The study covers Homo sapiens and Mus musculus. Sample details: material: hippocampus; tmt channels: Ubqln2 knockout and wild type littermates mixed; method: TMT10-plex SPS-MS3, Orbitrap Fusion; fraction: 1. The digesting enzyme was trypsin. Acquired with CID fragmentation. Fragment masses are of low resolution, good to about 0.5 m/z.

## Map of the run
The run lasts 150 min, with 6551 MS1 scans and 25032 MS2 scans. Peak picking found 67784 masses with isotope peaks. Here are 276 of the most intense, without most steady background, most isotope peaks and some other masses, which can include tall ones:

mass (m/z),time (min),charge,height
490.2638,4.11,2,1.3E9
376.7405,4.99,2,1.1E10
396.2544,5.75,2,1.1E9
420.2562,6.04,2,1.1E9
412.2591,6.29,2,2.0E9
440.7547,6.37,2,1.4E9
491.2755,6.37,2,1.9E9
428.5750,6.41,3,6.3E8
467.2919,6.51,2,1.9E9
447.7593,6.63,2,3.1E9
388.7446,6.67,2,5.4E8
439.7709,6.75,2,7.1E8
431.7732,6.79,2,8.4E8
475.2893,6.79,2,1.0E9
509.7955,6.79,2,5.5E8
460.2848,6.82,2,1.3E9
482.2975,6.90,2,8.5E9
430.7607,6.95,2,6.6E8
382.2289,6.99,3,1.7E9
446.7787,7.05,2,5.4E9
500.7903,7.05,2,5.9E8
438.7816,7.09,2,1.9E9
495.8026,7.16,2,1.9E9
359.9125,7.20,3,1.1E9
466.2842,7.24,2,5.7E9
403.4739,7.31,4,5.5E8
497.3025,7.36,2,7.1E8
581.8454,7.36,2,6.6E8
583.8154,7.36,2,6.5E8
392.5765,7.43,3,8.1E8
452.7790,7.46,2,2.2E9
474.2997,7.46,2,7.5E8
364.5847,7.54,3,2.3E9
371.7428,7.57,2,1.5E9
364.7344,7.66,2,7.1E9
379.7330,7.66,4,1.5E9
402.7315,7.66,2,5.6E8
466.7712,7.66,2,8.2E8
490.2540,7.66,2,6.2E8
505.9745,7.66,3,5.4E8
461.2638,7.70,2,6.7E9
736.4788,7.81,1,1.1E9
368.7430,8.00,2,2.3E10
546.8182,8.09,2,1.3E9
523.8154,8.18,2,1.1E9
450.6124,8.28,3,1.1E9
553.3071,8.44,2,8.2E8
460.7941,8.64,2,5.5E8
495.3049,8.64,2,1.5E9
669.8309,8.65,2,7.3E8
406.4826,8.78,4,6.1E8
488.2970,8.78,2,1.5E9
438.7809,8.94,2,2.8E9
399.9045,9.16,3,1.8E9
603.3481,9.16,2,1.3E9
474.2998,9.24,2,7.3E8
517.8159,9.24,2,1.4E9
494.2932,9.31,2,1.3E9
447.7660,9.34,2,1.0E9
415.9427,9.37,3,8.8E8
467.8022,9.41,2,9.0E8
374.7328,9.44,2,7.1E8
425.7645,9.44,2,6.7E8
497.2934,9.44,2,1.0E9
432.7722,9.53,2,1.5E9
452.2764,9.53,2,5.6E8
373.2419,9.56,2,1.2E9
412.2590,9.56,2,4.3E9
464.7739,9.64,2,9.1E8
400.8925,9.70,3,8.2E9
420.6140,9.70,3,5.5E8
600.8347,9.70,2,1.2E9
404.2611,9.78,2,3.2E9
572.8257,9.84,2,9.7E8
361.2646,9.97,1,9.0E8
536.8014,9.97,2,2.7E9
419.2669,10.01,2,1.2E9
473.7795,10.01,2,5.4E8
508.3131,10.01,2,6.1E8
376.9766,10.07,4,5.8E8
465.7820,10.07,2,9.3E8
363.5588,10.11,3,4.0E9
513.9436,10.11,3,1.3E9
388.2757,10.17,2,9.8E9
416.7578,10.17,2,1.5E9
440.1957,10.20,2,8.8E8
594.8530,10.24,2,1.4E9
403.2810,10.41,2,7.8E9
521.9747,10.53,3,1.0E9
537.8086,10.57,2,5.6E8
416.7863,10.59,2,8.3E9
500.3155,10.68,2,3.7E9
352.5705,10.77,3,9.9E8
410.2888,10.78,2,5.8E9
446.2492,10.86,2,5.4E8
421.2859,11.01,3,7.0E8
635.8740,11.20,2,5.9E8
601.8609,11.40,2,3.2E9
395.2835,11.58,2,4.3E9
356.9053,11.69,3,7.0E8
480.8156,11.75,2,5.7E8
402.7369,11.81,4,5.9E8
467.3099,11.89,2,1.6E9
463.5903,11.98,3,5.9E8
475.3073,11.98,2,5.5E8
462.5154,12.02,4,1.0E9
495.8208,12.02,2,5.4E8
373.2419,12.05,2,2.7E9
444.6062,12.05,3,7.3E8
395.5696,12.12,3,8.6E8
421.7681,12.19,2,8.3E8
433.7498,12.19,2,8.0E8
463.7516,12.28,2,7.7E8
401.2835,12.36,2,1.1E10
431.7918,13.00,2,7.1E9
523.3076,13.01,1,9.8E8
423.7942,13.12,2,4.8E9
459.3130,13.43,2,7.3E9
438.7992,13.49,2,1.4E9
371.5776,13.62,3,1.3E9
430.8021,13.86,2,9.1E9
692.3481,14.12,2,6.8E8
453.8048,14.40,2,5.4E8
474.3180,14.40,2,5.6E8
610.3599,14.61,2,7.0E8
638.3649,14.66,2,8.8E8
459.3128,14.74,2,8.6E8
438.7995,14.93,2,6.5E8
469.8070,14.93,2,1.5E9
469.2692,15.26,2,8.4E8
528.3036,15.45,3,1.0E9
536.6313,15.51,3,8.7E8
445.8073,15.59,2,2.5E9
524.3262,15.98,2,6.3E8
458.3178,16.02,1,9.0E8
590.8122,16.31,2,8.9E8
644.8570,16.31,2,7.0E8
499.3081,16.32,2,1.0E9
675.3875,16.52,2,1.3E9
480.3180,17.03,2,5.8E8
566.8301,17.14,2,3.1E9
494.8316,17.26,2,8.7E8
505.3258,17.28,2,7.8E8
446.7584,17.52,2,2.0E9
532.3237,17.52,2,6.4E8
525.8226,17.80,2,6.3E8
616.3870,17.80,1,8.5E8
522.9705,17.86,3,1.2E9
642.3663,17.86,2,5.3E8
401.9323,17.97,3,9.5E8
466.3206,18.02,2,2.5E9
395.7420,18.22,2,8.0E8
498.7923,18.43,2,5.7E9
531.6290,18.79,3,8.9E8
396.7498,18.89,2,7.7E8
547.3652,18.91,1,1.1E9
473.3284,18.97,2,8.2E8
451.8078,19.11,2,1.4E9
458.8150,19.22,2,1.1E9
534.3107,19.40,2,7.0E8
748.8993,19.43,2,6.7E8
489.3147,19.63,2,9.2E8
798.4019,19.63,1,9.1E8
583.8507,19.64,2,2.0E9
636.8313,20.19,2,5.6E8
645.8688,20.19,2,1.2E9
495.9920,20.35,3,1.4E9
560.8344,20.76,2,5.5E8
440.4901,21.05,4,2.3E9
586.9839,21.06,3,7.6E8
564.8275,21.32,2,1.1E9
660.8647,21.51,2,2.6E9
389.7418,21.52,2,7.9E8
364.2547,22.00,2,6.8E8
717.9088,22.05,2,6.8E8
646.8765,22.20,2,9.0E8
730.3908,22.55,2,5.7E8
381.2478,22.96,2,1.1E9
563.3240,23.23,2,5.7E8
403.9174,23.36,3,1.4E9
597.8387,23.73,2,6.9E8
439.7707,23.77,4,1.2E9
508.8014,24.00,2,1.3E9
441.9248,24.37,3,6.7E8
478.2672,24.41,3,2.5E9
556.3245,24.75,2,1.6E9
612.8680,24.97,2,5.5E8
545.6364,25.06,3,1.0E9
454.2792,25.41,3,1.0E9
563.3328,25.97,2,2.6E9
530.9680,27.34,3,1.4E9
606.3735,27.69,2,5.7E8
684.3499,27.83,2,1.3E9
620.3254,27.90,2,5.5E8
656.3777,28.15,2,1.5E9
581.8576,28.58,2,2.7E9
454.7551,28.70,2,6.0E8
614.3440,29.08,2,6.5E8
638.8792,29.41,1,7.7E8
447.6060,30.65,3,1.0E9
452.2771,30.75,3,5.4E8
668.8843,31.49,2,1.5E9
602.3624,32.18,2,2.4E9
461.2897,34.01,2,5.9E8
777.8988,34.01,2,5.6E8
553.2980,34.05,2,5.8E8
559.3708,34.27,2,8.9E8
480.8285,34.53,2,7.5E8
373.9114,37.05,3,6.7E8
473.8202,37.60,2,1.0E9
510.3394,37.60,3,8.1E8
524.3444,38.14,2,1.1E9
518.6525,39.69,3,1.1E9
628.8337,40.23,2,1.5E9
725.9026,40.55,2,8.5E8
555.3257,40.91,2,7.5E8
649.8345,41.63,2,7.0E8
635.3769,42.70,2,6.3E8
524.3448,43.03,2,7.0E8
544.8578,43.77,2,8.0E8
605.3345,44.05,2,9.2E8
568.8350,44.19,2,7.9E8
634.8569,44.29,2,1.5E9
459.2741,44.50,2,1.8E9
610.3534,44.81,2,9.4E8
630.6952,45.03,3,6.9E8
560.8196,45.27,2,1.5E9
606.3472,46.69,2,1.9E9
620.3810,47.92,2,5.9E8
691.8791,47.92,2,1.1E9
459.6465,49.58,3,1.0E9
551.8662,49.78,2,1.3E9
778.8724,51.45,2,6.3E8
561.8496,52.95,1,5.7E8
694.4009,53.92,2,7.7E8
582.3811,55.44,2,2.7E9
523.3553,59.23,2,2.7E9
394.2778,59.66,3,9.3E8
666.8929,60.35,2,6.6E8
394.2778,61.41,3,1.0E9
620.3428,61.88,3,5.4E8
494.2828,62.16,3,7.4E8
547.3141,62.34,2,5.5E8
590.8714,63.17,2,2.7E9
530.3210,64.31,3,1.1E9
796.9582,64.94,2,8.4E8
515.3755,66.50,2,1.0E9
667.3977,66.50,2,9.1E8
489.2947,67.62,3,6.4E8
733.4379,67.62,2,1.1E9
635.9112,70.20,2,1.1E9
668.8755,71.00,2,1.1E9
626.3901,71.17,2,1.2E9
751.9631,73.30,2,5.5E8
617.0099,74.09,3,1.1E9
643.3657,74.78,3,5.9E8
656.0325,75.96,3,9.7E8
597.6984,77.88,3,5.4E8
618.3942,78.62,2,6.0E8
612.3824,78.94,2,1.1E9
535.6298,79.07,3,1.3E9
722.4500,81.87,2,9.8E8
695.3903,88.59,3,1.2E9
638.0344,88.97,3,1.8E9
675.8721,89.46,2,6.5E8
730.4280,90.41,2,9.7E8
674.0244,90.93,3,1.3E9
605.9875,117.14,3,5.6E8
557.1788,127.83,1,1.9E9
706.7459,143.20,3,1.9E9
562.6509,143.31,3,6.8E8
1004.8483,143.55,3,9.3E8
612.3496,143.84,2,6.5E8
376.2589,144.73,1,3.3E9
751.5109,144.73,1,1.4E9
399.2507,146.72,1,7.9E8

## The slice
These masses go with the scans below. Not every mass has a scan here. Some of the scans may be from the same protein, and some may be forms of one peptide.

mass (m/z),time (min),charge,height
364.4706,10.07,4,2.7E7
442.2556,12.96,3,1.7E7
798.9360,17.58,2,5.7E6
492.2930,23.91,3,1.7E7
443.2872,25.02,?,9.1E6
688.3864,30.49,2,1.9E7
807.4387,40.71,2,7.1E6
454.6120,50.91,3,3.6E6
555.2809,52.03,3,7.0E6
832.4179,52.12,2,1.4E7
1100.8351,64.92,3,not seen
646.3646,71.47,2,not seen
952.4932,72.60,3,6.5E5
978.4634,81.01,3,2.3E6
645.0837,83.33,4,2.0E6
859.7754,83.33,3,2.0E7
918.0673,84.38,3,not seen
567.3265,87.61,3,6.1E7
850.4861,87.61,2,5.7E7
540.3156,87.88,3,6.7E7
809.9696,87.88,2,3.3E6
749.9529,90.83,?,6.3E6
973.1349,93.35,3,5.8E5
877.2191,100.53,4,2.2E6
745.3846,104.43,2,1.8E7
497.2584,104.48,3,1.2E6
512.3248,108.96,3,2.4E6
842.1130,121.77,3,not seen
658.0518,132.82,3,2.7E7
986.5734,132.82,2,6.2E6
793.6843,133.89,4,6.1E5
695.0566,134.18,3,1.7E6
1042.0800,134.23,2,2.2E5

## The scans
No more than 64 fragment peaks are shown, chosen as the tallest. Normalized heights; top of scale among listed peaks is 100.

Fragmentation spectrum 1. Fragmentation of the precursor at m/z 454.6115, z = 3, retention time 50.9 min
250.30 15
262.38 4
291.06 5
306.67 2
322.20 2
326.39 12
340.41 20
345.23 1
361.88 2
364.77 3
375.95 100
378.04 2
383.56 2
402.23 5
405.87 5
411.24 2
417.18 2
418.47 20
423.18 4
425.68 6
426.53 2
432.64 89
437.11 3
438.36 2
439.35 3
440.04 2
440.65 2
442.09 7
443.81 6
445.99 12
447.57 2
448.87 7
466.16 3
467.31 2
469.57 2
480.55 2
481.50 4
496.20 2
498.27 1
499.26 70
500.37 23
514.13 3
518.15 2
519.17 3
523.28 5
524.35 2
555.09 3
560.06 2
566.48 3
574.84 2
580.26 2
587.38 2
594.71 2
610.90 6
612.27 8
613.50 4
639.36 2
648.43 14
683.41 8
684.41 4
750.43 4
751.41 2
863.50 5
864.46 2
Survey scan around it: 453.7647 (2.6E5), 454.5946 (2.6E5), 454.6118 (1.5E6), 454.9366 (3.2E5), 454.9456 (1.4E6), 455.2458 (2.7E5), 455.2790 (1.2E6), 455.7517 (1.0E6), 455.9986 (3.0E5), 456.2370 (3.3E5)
First choice: (+229.16)-VHGGVALPGLGR, 0.99
What each peak is:
250.30: y5++
306.67: y6++
340.41: b5++
375.95: b6++
402.23: y4+
432.64: b7++
499.26: y5+
500.37: y5+ iso1
523.28: b3+
524.35: b3+ iso1
612.27: y6+
683.41: y7+
684.41: y7+ iso1
750.43: b6+
751.41: b6+ iso1
863.50: b7+
864.46: b7+ iso1

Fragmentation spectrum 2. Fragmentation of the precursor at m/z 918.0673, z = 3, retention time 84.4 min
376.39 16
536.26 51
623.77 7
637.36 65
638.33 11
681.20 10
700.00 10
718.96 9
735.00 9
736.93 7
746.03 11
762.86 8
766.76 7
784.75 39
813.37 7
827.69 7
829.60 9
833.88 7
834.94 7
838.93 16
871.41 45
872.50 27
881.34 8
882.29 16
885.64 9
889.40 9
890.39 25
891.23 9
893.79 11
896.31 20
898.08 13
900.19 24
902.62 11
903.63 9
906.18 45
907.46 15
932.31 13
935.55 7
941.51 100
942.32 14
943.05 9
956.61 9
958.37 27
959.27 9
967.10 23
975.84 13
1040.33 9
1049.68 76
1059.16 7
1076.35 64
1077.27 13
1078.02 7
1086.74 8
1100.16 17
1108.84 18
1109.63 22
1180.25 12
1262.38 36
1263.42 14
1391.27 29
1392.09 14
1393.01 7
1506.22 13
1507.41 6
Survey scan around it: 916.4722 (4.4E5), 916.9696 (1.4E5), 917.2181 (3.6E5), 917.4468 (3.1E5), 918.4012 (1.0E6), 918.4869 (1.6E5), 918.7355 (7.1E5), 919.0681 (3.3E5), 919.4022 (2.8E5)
First choice: (+229.16)-EDC(+57.02)QQWWEDC(+57.02)QSSFTC(+57.02)K(+229.16), 0.99
What each peak is:
376.39: y1+
536.26: y2+
623.77: y8++
637.36: y3+
638.33: y3+ iso1
681.20: y9++
736.93: y10-H2O++
746.03: y10++
833.88: b10++
838.93: y11++
871.41: y5+
872.50: y5+ iso1
890.39: b5+
891.23: b5+ iso1
898.08: b11++
932.31: y12++ or b12-H2O++
941.51: b12++
958.37: y6+
959.27: y6+ iso1
975.84: b13-H2O++
1049.68: b14-H2O++
1076.35: b6+
1077.27: b6+ iso1
1086.74: y7+
1100.16: b15-H2O++
1108.84: b15++
1262.38: b7+
1263.42: b7+ iso1

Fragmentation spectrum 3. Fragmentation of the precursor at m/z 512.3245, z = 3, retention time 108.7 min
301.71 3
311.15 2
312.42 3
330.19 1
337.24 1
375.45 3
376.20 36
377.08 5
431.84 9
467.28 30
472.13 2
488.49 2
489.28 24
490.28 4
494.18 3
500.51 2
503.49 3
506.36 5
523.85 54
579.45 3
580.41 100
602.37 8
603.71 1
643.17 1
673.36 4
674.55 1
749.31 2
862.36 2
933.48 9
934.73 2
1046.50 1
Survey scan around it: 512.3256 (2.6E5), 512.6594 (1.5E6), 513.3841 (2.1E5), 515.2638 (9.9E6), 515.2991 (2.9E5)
First choice: (+229.16)-VYQEIAILK(+229.16), 0.99
What each peak is:
301.71: y3++
376.20: y1+
377.08: y1+ iso1
431.84: b5++
467.28: b6++
489.28: y2+
490.28: y2+ iso1
506.36: p-H2O+++
523.85: b7++
580.41: b8++
602.37: y3+
673.36: y4+
674.55: y4+ iso1
749.31: b4+
862.36: b5+
933.48: b6+
1046.50: b7+

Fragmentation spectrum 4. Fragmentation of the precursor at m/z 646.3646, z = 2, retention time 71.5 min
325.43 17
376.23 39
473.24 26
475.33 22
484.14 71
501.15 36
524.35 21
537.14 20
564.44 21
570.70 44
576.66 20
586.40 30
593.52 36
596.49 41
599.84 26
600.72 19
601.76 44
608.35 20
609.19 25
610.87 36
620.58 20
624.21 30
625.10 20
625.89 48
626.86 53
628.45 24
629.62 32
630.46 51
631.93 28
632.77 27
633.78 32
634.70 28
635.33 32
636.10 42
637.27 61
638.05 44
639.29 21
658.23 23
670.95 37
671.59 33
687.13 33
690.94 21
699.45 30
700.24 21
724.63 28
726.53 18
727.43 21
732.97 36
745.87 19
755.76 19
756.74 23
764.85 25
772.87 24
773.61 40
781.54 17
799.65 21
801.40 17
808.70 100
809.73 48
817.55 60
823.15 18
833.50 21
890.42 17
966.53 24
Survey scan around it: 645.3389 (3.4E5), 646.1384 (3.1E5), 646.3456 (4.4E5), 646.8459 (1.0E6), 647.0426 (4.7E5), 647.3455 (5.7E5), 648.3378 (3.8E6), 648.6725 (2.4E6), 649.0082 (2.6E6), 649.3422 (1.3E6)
First choice: unassigned

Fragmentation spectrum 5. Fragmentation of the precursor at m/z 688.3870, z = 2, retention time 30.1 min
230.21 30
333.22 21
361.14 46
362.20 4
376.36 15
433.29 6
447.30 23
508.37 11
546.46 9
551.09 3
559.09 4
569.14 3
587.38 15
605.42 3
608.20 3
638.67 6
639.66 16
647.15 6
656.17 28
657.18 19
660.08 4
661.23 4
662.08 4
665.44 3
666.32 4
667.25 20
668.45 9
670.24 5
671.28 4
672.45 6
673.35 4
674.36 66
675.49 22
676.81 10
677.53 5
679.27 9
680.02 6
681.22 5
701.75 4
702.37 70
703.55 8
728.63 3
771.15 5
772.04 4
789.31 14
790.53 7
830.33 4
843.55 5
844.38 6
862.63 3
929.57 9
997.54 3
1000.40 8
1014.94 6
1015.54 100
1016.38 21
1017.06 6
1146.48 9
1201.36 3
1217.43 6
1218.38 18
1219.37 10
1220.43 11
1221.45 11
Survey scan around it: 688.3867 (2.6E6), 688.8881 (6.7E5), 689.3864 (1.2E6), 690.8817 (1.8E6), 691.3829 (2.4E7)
First choice: (+229.16)-MPEDQVAK(+229.16), 0.99
What each peak is:
333.22: a1+
361.14: b1+
362.20: b1+ iso1
376.36: y1+
447.30: y2+
508.37: y7++
546.46: y3+
569.14: b3-H2O+
587.38: b3+
674.36: y4+
675.49: y4+ iso1
679.27: p-H2O++
702.37: b4+
703.55: b4+ iso1
789.31: y5+
830.33: b5+
929.57: b6+
997.54: y7-H2O+
1000.40: b7+
1015.54: y7+
1016.38: y7+ iso1

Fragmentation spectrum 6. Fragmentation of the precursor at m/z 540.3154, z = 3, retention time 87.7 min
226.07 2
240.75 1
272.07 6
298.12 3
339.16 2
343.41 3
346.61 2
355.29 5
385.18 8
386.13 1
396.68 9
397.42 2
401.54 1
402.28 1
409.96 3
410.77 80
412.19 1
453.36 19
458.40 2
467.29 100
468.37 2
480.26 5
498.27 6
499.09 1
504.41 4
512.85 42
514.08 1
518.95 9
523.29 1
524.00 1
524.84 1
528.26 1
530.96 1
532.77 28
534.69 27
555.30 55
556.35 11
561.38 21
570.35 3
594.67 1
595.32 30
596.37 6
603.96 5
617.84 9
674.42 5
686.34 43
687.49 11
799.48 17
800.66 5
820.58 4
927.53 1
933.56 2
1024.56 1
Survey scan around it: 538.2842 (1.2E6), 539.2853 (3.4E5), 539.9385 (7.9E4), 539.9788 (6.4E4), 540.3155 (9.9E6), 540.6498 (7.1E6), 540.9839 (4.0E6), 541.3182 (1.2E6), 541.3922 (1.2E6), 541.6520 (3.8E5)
First choice: (+229.16)-LHDPQLMGIIPR, 0.99
What each peak is:
272.07: y2+
298.12: b3++
346.61: b4++
385.18: y3+
386.13: y3+ iso1
410.77: b5++
458.40: b6-H2O++
467.29: b6++
498.27: y4+
499.09: y4+ iso1
512.85: y9++
532.77: b7++
555.30: y5+
556.35: y5+ iso1
561.38: b8++ or y10-H2O++
570.35: y10++
595.32: b3+
596.37: b3+ iso1
617.84: b9++
686.34: y6+
687.49: y6+ iso1
799.48: y7+
800.66: y7+ iso1
927.53: y8+
1024.56: y9+

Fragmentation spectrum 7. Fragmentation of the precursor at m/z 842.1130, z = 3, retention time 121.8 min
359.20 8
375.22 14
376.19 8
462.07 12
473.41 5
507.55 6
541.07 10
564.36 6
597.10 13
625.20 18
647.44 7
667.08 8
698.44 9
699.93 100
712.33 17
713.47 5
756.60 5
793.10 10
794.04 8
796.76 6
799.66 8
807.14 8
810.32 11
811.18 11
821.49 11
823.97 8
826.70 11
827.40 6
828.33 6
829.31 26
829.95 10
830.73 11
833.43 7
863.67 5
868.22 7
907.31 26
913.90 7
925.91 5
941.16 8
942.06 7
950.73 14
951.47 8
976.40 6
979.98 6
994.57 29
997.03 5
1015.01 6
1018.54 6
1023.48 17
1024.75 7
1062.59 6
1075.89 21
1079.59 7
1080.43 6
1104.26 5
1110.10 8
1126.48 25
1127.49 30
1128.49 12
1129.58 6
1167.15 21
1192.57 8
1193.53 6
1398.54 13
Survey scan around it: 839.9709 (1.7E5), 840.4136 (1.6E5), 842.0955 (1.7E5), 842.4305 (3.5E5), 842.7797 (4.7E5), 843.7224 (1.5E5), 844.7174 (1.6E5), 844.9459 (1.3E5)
First choice: (+229.16)-EPLEPNGIITQYEVSYSSIR, 0.90
What each peak is:
359.20: b1+
375.22: y3+
462.07: y4+
625.20: y5+
647.44: b10++
667.08: y11++
698.44: b4+
712.33: y6+
713.47: y6+ iso1
793.10: b12++
811.18: y7+
907.31: b14++
913.90: y16++
950.73: b15++
1075.89: b17++
1079.59: b8+
1080.43: b8+ iso1
1110.10: b18-H2O++
1192.57: b9+
1193.53: b9+ iso1

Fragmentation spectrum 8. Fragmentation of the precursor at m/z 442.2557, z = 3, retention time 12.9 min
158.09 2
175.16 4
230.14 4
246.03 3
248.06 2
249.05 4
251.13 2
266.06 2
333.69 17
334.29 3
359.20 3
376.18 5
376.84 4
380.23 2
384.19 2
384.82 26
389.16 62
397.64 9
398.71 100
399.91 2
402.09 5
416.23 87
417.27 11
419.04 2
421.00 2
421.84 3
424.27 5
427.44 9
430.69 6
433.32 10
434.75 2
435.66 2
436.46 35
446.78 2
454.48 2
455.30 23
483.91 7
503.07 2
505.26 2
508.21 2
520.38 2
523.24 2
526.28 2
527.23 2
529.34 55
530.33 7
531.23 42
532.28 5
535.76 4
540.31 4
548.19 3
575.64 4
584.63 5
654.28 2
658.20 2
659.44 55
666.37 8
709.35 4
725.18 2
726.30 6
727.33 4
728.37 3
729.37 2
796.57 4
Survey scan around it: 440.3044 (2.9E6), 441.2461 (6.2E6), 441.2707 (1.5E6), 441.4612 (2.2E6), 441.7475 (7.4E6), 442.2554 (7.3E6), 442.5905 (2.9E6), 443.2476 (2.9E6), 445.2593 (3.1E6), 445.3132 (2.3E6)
First choice: (+229.16)-TAEQHLGLAR, 0.99
What each peak is:
175.16: y1+
246.03: y2+
333.69: y6++
359.20: y3+
384.19: b2-H2O+
397.64: y7++
398.71: b5++
416.23: y4+
417.27: y4+ iso1
436.46: p-H2O+++
455.30: b6++
483.91: b7++
529.34: y5+
530.33: y5+ iso1
531.23: b3+
532.28: b3+ iso1
540.31: b8++
659.44: b4+
666.37: y6+

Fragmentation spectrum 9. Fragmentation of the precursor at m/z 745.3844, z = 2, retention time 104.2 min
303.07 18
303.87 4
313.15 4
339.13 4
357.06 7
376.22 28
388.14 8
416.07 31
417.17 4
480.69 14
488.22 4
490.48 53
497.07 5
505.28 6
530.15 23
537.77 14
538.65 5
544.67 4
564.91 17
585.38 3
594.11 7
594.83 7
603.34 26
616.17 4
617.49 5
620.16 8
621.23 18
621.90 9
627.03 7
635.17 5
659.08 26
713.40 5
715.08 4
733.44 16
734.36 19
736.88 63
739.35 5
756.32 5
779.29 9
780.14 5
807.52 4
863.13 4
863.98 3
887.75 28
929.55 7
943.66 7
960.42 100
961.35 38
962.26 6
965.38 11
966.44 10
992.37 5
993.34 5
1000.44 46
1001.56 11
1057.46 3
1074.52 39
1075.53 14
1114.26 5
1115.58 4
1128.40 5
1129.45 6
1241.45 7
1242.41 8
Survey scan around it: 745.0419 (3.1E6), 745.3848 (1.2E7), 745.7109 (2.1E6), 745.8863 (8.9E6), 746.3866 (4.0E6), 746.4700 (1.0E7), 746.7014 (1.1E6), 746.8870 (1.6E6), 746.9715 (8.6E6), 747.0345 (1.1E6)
First choice: (+42.01)-MEINPEMLNK(+229.16), 0.99
What each peak is:
303.07: b2+
376.22: y1+
388.14: a3+
416.07: b3+
417.17: b3+ iso1
480.69: y6++
530.15: b4+
537.77: y7++
603.34: y3+
659.08: y9++
734.36: y4+
739.35: b6-NH3+
756.32: b6+
960.42: y6+
961.35: y6+ iso1
1000.44: b8+
1001.56: b8+ iso1
1057.46: y7-NH3+
1074.52: y7+
1075.53: y7+ iso1

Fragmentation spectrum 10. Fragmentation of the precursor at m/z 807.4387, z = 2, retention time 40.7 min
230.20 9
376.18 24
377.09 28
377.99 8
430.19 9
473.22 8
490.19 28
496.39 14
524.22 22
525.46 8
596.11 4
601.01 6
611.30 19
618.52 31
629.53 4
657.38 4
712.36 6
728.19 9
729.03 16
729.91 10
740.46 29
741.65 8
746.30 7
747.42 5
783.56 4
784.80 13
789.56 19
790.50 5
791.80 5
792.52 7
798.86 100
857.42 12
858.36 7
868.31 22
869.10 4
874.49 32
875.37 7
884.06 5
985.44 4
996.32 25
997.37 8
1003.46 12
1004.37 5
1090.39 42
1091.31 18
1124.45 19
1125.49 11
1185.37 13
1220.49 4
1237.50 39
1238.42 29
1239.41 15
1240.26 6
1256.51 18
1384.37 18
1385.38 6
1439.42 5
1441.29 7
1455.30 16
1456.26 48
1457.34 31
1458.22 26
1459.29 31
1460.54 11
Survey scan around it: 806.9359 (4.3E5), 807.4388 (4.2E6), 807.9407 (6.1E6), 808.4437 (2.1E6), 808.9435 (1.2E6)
First choice: (+229.16)-FFSEQQQNK(+229.16), 0.99
What each peak is:
376.18: y1+
377.09: b1+
377.99: b1+ iso1
473.22: y2-NH3+
490.19: y2+
496.39: a2+
524.22: b2+
611.30: b3+
618.52: y3+
712.36: a4+
740.46: b4+
741.65: b4+ iso1
746.30: y4+
857.42: y5-NH3+
858.36: y5-NH3+ iso1
868.31: b5+
874.49: y5+
875.37: y5+ iso1
985.44: y6-H2O+
996.32: b6+
997.37: b6+ iso1
1003.46: y6+
1004.37: y6+ iso1
1090.39: y7+
1091.31: y7+ iso1
1124.45: b7+
1125.49: b7+ iso1
1237.50: y8+

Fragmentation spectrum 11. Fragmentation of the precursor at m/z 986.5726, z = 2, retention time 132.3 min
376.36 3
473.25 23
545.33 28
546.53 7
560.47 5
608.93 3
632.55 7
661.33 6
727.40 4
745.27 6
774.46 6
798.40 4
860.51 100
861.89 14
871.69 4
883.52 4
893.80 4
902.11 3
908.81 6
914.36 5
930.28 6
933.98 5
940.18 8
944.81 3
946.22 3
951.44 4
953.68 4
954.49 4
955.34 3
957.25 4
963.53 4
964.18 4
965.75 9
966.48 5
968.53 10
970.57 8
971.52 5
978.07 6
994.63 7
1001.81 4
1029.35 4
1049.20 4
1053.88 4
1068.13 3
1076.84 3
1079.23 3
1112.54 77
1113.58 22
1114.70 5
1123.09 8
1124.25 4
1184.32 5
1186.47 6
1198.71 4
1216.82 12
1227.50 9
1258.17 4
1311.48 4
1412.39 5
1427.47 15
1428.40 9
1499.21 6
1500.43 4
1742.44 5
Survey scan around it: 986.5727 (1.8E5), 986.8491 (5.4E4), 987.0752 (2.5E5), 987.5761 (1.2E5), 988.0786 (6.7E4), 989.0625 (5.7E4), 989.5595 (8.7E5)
First choice: (+229.16)-SLDSLDPAGLLTSPK(+229.16), 0.99
What each peak is:
376.36: y1+
473.25: y2+
545.33: b3+
560.47: y3+
661.33: y4+
727.40: b5-H2O+
745.27: b5+
774.46: y5+
860.51: b6+
957.25: b7+
1112.54: y9+
1113.58: y9+ iso1
1198.71: b10+
1227.50: y10+
1311.48: b11+
1427.47: y12+
1428.40: y12+ iso1

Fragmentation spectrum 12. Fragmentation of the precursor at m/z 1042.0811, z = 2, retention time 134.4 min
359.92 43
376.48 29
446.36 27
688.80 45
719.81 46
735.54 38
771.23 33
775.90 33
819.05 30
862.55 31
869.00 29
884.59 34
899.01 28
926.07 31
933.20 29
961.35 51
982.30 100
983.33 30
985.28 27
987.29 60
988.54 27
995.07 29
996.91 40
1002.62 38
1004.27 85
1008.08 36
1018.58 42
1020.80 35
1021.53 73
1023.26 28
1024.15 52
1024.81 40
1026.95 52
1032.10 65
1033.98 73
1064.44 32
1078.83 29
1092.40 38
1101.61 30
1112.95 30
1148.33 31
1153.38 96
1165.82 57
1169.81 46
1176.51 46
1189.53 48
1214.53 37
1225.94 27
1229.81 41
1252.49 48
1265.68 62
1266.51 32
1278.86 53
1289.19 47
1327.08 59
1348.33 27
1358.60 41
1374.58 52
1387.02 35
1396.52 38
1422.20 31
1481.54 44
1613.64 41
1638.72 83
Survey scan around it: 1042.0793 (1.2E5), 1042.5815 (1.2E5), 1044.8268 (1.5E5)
First choice: (+229.16)-TDLEMYVAVLNTQK(+229.16), 0.90
What each peak is:
376.48: y1+
446.36: b2+
688.80: b4+
719.81: y4+
1002.62: y7+

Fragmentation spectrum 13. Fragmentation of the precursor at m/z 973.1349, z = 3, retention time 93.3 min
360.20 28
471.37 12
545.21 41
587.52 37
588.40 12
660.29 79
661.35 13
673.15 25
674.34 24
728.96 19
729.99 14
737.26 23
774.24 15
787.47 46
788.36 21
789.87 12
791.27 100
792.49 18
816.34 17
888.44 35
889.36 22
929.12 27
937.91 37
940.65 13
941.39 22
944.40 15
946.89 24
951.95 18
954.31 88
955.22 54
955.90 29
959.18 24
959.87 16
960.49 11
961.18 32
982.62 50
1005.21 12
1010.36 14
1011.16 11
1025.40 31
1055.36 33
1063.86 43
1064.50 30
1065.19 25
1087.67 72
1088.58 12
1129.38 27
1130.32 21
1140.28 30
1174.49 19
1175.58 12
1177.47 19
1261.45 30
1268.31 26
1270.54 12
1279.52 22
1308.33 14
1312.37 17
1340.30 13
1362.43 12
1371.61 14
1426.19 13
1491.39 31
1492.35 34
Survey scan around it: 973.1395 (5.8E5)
First choice: (+229.16)-PFISITAQSSTESAQDAYMDGQGQR, 0.98
What each peak is:
360.20: y3+
545.21: y5+
587.52: b3+
588.40: b3+ iso1
660.29: y6+
661.35: y6+ iso1
774.24: y7-NH3+
787.47: b5+
788.36: b5+ iso1
789.87: b13++
791.27: y7+
816.34: b14-H2O++
888.44: b6+
937.91: b16-H2O++
946.89: b16++
954.31: y8+
955.22: y8+ iso1
982.62: b17++
1025.40: y9+
1063.86: b18++
1087.67: b8+
1088.58: b8+ iso1
1129.38: b19++
1140.28: y10+
1174.49: b9+
1175.58: b9+ iso1
1261.45: b10+
1268.31: y11+
1270.54: b22-H2O++
1279.52: b22++
1308.33: b23++

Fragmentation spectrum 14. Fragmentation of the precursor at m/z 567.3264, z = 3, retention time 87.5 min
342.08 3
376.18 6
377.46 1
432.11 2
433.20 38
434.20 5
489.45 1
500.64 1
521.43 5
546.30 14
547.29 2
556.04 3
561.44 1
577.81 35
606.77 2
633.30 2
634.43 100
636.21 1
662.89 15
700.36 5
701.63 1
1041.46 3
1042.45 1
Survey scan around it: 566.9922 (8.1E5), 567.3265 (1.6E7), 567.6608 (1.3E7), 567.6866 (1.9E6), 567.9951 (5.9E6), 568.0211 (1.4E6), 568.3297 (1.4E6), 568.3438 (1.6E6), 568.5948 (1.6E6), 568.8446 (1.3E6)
First choice: (+229.16)-ENNLPEDILGK(+229.16), 0.99
What each peak is:
376.18: y1+
433.20: y2+
434.20: y2+ iso1
521.43: b7++
546.30: y3+
547.29: y3+ iso1
577.81: b8++
634.43: b9++
662.89: b10++
700.36: b4+
1041.46: b7+
1042.45: b7+ iso1

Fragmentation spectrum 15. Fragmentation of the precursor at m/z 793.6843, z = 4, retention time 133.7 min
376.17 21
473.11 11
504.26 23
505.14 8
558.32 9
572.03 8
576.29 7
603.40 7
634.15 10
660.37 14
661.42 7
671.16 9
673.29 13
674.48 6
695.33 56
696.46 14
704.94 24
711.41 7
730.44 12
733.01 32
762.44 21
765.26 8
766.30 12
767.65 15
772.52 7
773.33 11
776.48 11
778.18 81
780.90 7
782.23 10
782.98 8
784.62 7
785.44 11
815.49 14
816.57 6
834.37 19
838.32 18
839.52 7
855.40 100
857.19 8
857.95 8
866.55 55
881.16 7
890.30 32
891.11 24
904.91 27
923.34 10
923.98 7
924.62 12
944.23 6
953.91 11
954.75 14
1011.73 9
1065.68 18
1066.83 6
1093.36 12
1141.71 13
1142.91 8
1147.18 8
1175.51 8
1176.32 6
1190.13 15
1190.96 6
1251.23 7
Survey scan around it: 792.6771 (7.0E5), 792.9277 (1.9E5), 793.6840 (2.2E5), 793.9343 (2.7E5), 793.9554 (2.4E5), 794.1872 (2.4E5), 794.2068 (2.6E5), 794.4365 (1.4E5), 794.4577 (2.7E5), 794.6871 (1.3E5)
First choice: unassigned

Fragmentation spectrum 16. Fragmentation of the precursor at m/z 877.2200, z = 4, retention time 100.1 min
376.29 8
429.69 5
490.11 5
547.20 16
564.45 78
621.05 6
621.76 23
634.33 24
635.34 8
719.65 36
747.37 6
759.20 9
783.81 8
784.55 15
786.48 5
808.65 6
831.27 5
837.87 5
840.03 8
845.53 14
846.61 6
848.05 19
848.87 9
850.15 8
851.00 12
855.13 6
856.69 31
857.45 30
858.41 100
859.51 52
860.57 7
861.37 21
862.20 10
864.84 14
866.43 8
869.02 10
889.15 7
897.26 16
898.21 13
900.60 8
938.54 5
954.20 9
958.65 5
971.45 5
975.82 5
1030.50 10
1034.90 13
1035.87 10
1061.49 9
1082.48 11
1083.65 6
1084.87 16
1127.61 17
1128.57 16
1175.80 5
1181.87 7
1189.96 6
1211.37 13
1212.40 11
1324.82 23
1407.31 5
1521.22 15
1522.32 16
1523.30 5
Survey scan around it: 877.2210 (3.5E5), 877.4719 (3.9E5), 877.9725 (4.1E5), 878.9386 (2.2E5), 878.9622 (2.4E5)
First choice: (+229.16)-TSEVLVPSNGTANNVVQEPVNPPADISGNK(+229.16), 0.99
What each peak is:
376.29: y1+
429.69: b6++
490.11: y2+
547.20: b3+ or y3+
564.45: y9++
634.33: y4+
635.34: y4+ iso1
719.65: y12++
747.37: y5+
783.81: y13++
848.05: y14++ or b15-H2O++
856.69: b15++
858.41: b6+
859.51: b6+ iso1
897.26: y15++ or b16-H2O++
1030.50: y8+
1034.90: b18++
1061.49: y18++
1127.61: y9+
1175.80: y21++
1189.96: b21++
1324.82: y24++

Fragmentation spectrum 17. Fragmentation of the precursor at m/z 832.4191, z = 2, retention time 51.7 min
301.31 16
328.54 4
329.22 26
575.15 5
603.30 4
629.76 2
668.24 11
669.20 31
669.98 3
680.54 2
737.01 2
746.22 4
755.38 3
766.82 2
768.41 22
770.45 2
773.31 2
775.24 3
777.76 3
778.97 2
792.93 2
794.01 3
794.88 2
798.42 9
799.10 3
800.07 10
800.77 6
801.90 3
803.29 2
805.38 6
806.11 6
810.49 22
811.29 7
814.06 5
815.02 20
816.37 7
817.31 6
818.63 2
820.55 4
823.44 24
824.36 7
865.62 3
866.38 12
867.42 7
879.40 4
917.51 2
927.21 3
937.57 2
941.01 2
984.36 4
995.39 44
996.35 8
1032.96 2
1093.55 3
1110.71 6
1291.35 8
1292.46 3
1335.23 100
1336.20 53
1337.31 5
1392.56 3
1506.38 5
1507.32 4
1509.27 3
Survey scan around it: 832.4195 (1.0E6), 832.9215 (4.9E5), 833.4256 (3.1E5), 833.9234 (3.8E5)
First choice: (+229.16)-VPQDEWSGYTPR, 0.99
What each peak is:
301.31: a1+
329.22: b1+
575.15: y5-H2O+
668.24: y11++
669.20: b4+
770.45: a5+
798.42: b5+
823.44: p-H2O++
866.38: y7+
867.42: y7+ iso1
984.36: b6+
995.39: y8+
996.35: y8+ iso1
1093.55: y9-NH3+
1291.35: b9+
1292.46: b9+ iso1
1335.23: y11+
1336.20: y11+ iso1
1392.56: b10+

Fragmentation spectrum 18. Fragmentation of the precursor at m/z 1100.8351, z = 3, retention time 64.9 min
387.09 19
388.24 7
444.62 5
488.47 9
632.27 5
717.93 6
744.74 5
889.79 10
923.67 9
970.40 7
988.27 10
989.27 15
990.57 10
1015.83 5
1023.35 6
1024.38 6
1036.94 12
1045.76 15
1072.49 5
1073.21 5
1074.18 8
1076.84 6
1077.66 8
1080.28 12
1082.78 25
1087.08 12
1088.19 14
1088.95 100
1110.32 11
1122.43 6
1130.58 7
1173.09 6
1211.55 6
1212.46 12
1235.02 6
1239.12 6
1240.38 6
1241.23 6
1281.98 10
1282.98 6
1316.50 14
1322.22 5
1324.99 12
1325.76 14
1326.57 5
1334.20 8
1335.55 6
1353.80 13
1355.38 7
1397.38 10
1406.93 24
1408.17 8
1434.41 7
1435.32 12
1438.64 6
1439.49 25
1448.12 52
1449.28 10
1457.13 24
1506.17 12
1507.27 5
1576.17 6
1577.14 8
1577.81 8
First choice: (+229.16)-YGSGQQC(+57.02)C(+57.02)YTAAGTQLLTSDSTSGSTPDR with an M+2 precursor, 0.55; else none of these, 0.45
What each peak is:
387.09: y3+
388.24: y3+ iso1
488.47: y4+
632.27: y6+
988.27: b16++
1316.50: b9-NH3+
1334.20: b23++
1397.38: b25-H2O++
1434.41: b10+
1448.12: b26-H2O++
1457.13: b26++

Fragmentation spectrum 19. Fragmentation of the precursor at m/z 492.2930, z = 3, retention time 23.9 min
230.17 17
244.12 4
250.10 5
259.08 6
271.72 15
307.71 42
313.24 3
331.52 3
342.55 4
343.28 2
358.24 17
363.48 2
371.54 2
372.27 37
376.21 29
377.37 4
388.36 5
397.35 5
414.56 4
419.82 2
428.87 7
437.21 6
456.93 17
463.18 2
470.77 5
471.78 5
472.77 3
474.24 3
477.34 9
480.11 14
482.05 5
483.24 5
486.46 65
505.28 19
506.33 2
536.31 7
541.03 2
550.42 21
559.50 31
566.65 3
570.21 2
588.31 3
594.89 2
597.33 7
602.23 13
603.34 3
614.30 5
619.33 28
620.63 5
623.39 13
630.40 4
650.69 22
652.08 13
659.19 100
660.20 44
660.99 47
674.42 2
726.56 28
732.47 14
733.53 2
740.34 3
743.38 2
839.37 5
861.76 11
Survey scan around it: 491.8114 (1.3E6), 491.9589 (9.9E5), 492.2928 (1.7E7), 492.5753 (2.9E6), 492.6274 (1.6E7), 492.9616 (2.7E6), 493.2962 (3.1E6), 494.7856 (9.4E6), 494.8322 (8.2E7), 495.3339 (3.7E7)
First choice: (+229.16)-LRDEINEK(+229.16), 0.99
What each peak is:
307.71: b3++
343.28: b1+
372.27: b4++
376.21: y1+
377.37: y1+ iso1
428.87: b5++
486.46: p-H2O+++
505.28: y2+
506.33: y2+ iso1
550.42: b7++
597.33: b3-NH3+
602.23: y3-NH3+
603.34: y3-NH3+ iso1
614.30: b3+
619.33: y3+
732.47: y4+
733.53: y4+ iso1
743.38: b4+

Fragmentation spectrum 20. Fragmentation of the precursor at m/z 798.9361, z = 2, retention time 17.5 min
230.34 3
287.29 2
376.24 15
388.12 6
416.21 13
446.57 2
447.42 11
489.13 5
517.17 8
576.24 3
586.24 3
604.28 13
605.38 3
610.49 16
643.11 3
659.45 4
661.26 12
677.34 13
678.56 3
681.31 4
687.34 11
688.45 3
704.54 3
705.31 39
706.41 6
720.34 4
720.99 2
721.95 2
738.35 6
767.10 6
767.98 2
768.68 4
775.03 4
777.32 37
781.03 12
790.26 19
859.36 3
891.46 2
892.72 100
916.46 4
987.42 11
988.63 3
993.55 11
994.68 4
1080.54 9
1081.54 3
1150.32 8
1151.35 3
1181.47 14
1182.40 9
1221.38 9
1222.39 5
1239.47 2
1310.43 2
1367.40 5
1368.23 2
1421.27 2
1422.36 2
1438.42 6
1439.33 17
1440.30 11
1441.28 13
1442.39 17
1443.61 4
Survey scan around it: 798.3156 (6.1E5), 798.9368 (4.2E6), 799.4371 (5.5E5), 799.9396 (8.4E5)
First choice: (+229.16)-GETSTPGGAYAK(+229.16), 0.99
What each peak is:
287.29: b1+
376.24: y1+
388.12: a2+
416.21: b2+
447.42: y2+
489.13: a3+
517.17: b3+
576.24: a4+
586.24: b4-H2O+
604.28: b4+
605.38: b4+ iso1
610.49: y3+
677.34: a5+
681.31: y4+
687.34: b5-H2O+
688.45: b5-H2O+ iso1
705.31: b5+
706.41: b5+ iso1
720.34: y5-H2O+
738.35: y5+
859.36: b7+
892.72: y7+
916.46: b8+
987.42: b9+
993.55: y8+
994.68: y8+ iso1
1080.54: y9+
1081.54: y9+ iso1
1150.32: b10+
1151.35: b10+ iso1
1181.47: y10+
1182.40: y10+ iso1
1221.38: b11+
1222.39: b11+ iso1

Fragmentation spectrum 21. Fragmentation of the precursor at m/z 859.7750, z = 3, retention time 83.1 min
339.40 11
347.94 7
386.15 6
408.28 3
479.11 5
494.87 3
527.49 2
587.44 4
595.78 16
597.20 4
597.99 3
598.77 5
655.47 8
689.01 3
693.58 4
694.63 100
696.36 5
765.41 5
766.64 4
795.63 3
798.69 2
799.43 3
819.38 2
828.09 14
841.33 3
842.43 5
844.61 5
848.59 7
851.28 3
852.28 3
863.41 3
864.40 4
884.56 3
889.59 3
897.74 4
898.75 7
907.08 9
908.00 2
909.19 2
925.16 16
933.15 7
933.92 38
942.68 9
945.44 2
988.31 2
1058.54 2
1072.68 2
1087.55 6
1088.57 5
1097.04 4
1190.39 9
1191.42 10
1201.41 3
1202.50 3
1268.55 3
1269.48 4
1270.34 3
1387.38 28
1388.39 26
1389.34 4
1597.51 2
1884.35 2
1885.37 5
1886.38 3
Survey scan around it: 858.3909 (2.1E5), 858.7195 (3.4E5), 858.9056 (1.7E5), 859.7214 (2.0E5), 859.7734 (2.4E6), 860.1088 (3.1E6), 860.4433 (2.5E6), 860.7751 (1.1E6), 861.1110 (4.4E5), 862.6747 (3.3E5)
First choice: (+229.16)-PTVQWM(+15.99)VNGEPLQSAPPNPNR, 0.99
What each peak is:
386.15: y3+
527.49: b3+
595.78: y11++
597.20: y5+
655.47: b4+
689.01: y13++
694.63: b10++
765.41: y7+
795.63: y15++
799.43: b12++
841.33: b5+
863.41: b13++
907.08: b14++
933.92: b15-H2O++
942.68: b15++
988.31: b6+
1087.55: b7+
1088.57: b7+ iso1
1190.39: y11+
1201.41: b8+
1202.50: b8+ iso1
1387.38: b10+
1388.39: b10+ iso1

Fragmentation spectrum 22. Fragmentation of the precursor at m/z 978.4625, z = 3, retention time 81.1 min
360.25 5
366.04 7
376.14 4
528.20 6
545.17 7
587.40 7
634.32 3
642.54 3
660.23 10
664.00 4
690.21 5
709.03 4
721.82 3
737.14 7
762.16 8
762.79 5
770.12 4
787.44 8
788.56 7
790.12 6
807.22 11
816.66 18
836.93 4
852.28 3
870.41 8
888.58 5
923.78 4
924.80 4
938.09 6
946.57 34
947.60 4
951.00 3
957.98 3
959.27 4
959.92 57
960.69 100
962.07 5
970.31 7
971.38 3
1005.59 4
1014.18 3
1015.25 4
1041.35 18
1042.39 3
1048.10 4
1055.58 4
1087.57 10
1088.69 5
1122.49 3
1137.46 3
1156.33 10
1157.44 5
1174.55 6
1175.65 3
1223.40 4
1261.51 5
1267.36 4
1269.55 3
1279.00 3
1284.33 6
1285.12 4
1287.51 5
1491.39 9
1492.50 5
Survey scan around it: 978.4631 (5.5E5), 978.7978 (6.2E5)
Against scan 13, the neutral mass is about 15.98 Da heavier. The peaks in common include that scan's b5+, b6+, b8+, b9+, b16++, y3+, y5+ and y6+. Moved by the same mass, divided by the ion's charge: that scan's b19++ to 1137.46, b22++ to 1287.51, y7+ to 807.22, y8+ to 970.31, y9+ to 1041.35.
First choice: (+229.16)-PFISITAQSSTESAQDAYM(+15.99)DGQGQR, 0.99
What each peak is:
360.25: y3+
528.20: y5-NH3+
545.17: y5+
587.40: b3+
660.23: y6+
721.82: y13++
787.44: b5+
807.22: y7+
816.66: b14-H2O++
836.93: y15++
870.41: b6-H2O+
888.58: b6+
923.78: y17++
946.57: b16++
970.31: y8+
971.38: y8+ iso1
1041.35: y9+
1042.39: y9+ iso1
1087.57: b8+
1088.69: b8+ iso1
1137.46: b19++
1156.33: y10+
1157.44: y10+ iso1
1174.55: b9+
1175.65: b9+ iso1
1287.51: b22++

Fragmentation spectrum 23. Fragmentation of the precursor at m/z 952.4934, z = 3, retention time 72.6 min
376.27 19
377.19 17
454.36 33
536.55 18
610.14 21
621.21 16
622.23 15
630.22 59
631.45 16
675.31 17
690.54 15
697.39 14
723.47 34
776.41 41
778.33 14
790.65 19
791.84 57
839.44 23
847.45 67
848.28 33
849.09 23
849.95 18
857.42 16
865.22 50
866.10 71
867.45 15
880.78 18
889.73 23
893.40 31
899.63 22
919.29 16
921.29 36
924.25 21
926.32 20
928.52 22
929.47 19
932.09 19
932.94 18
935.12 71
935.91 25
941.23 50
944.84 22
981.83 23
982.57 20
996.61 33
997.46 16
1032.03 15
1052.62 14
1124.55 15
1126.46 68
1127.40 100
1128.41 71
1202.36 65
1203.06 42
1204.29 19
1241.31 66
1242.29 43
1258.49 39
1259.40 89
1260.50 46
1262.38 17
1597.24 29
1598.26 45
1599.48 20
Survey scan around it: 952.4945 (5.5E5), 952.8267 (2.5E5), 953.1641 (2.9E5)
First choice: (+229.16)-ESVTDYTTPSSSLPNTVATNNAK(+229.16), 0.90
What each peak is:
376.27: y1+
675.31: y4+
690.54: b11-H2O++
776.41: y5+
790.65: b13-H2O++
847.45: y6+
848.28: y6+ iso1
865.22: y15++
924.25: b6+
928.52: y7-H2O+
1126.46: b8+
1258.49: y10+

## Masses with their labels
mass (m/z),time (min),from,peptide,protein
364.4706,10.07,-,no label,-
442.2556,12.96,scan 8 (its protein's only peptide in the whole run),(+229.16)-TAEQHLGLAR,Sptbn4 (rests on one peptide)
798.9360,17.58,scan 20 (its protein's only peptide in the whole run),(+229.16)-GETSTPGGAYAK(+229.16),Gprasp1 (rests on one peptide)
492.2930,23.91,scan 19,(+229.16)-LRDEINEK(+229.16),Kif5a
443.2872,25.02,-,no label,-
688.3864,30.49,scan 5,(+229.16)-MPEDQVAK(+229.16),Nfasc
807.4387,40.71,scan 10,(+229.16)-FFSEQQQNK(+229.16),Prrc2c
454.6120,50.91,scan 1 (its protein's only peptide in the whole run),(+229.16)-VHGGVALPGLGR,Carmil3 (rests on one peptide)
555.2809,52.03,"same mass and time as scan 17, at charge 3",(+229.16)-VPQDEWSGYTPR,Dlgap1
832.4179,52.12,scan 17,(+229.16)-VPQDEWSGYTPR,Dlgap1
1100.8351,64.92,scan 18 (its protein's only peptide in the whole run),(+229.16)-YGSGQQC(+57.02)C(+57.02)YTAAGTQLLTSDSTSGSTPDR with an M+2 precursor (uncertain),"Susd2, if the peptide is right (rests on one peptide)"
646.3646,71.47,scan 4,no label,-
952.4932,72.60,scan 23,(+229.16)-ESVTDYTTPSSSLPNTVATNNAK(+229.16),Prrc2c
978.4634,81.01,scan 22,(+229.16)-PFISITAQSSTESAQDAYM(+15.99)DGQGQR,Dlgap1
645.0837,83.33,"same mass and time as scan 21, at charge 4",(+229.16)-PTVQWM(+15.99)VNGEPLQSAPPNPNR,Nfasc
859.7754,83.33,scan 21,(+229.16)-PTVQWM(+15.99)VNGEPLQSAPPNPNR,Nfasc
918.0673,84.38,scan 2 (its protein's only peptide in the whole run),(+229.16)-EDC(+57.02)QQWWEDC(+57.02)QSSFTC(+57.02)K(+229.16),Folr1 (rests on one peptide)
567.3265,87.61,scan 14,(+229.16)-ENNLPEDILGK(+229.16),Dlgap1
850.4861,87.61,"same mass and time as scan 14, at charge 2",(+229.16)-ENNLPEDILGK(+229.16),Dlgap1
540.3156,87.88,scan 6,(+229.16)-LHDPQLMGIIPR,Kif5a (or a close relative)
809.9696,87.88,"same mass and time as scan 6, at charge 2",(+229.16)-LHDPQLMGIIPR,Kif5a (or a close relative)
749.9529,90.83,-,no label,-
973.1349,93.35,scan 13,(+229.16)-PFISITAQSSTESAQDAYMDGQGQR,Dlgap1
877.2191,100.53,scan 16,(+229.16)-TSEVLVPSNGTANNVVQEPVNPPADISGNK(+229.16),Prrc2c
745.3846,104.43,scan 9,(+42.01)-MEINPEMLNK(+229.16),Uchl1
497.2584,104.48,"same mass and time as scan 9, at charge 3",(+42.01)-MEINPEMLNK(+229.16),Uchl1
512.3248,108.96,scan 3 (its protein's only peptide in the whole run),(+229.16)-VYQEIAILK(+229.16),Camkk2 (or a close relative) (rests on one peptide)
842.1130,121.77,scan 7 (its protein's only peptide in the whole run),(+229.16)-EPLEPNGIITQYEVSYSSIR,Ptprk (rests on one peptide)
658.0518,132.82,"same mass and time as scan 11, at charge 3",(+229.16)-SLDSLDPAGLLTSPK(+229.16),Dlgap1
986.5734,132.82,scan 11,(+229.16)-SLDSLDPAGLLTSPK(+229.16),Dlgap1
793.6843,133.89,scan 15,no label,-
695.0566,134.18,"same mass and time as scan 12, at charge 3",(+229.16)-TDLEMYVAVLNTQK(+229.16),Rabep1
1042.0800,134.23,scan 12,(+229.16)-TDLEMYVAVLNTQK(+229.16),Rabep1

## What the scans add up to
- Scans 5 and 21: 2 peptides of Neurofascin (Nfasc, Q810U3). These scans cover residues 366-386 and 527-534 of its 1240 residues.
- Scans 6 and 19: 2 peptides of Kinesin heavy chain isoform 5A (Kif5a, P33175). These scans cover residues 100-111 and 717-724 of its 1027 residues. 1 of the peptides could also come from a close relative.
- Scans 10, 16 and 23: 3 peptides of Protein PRRC2C (Prrc2c, Q3TLH4). These scans cover residues 1422-1451, 2137-2159 and 2776-2784 of its 2846 residues.
- Scans 11, 13, 14, 17 and 22: 4 peptides of Disks large-associated protein 1 (Dlgap1, Q9D415). These scans cover residues 326-337, 425-439, 569-593 and 835-845 of its 992 residues.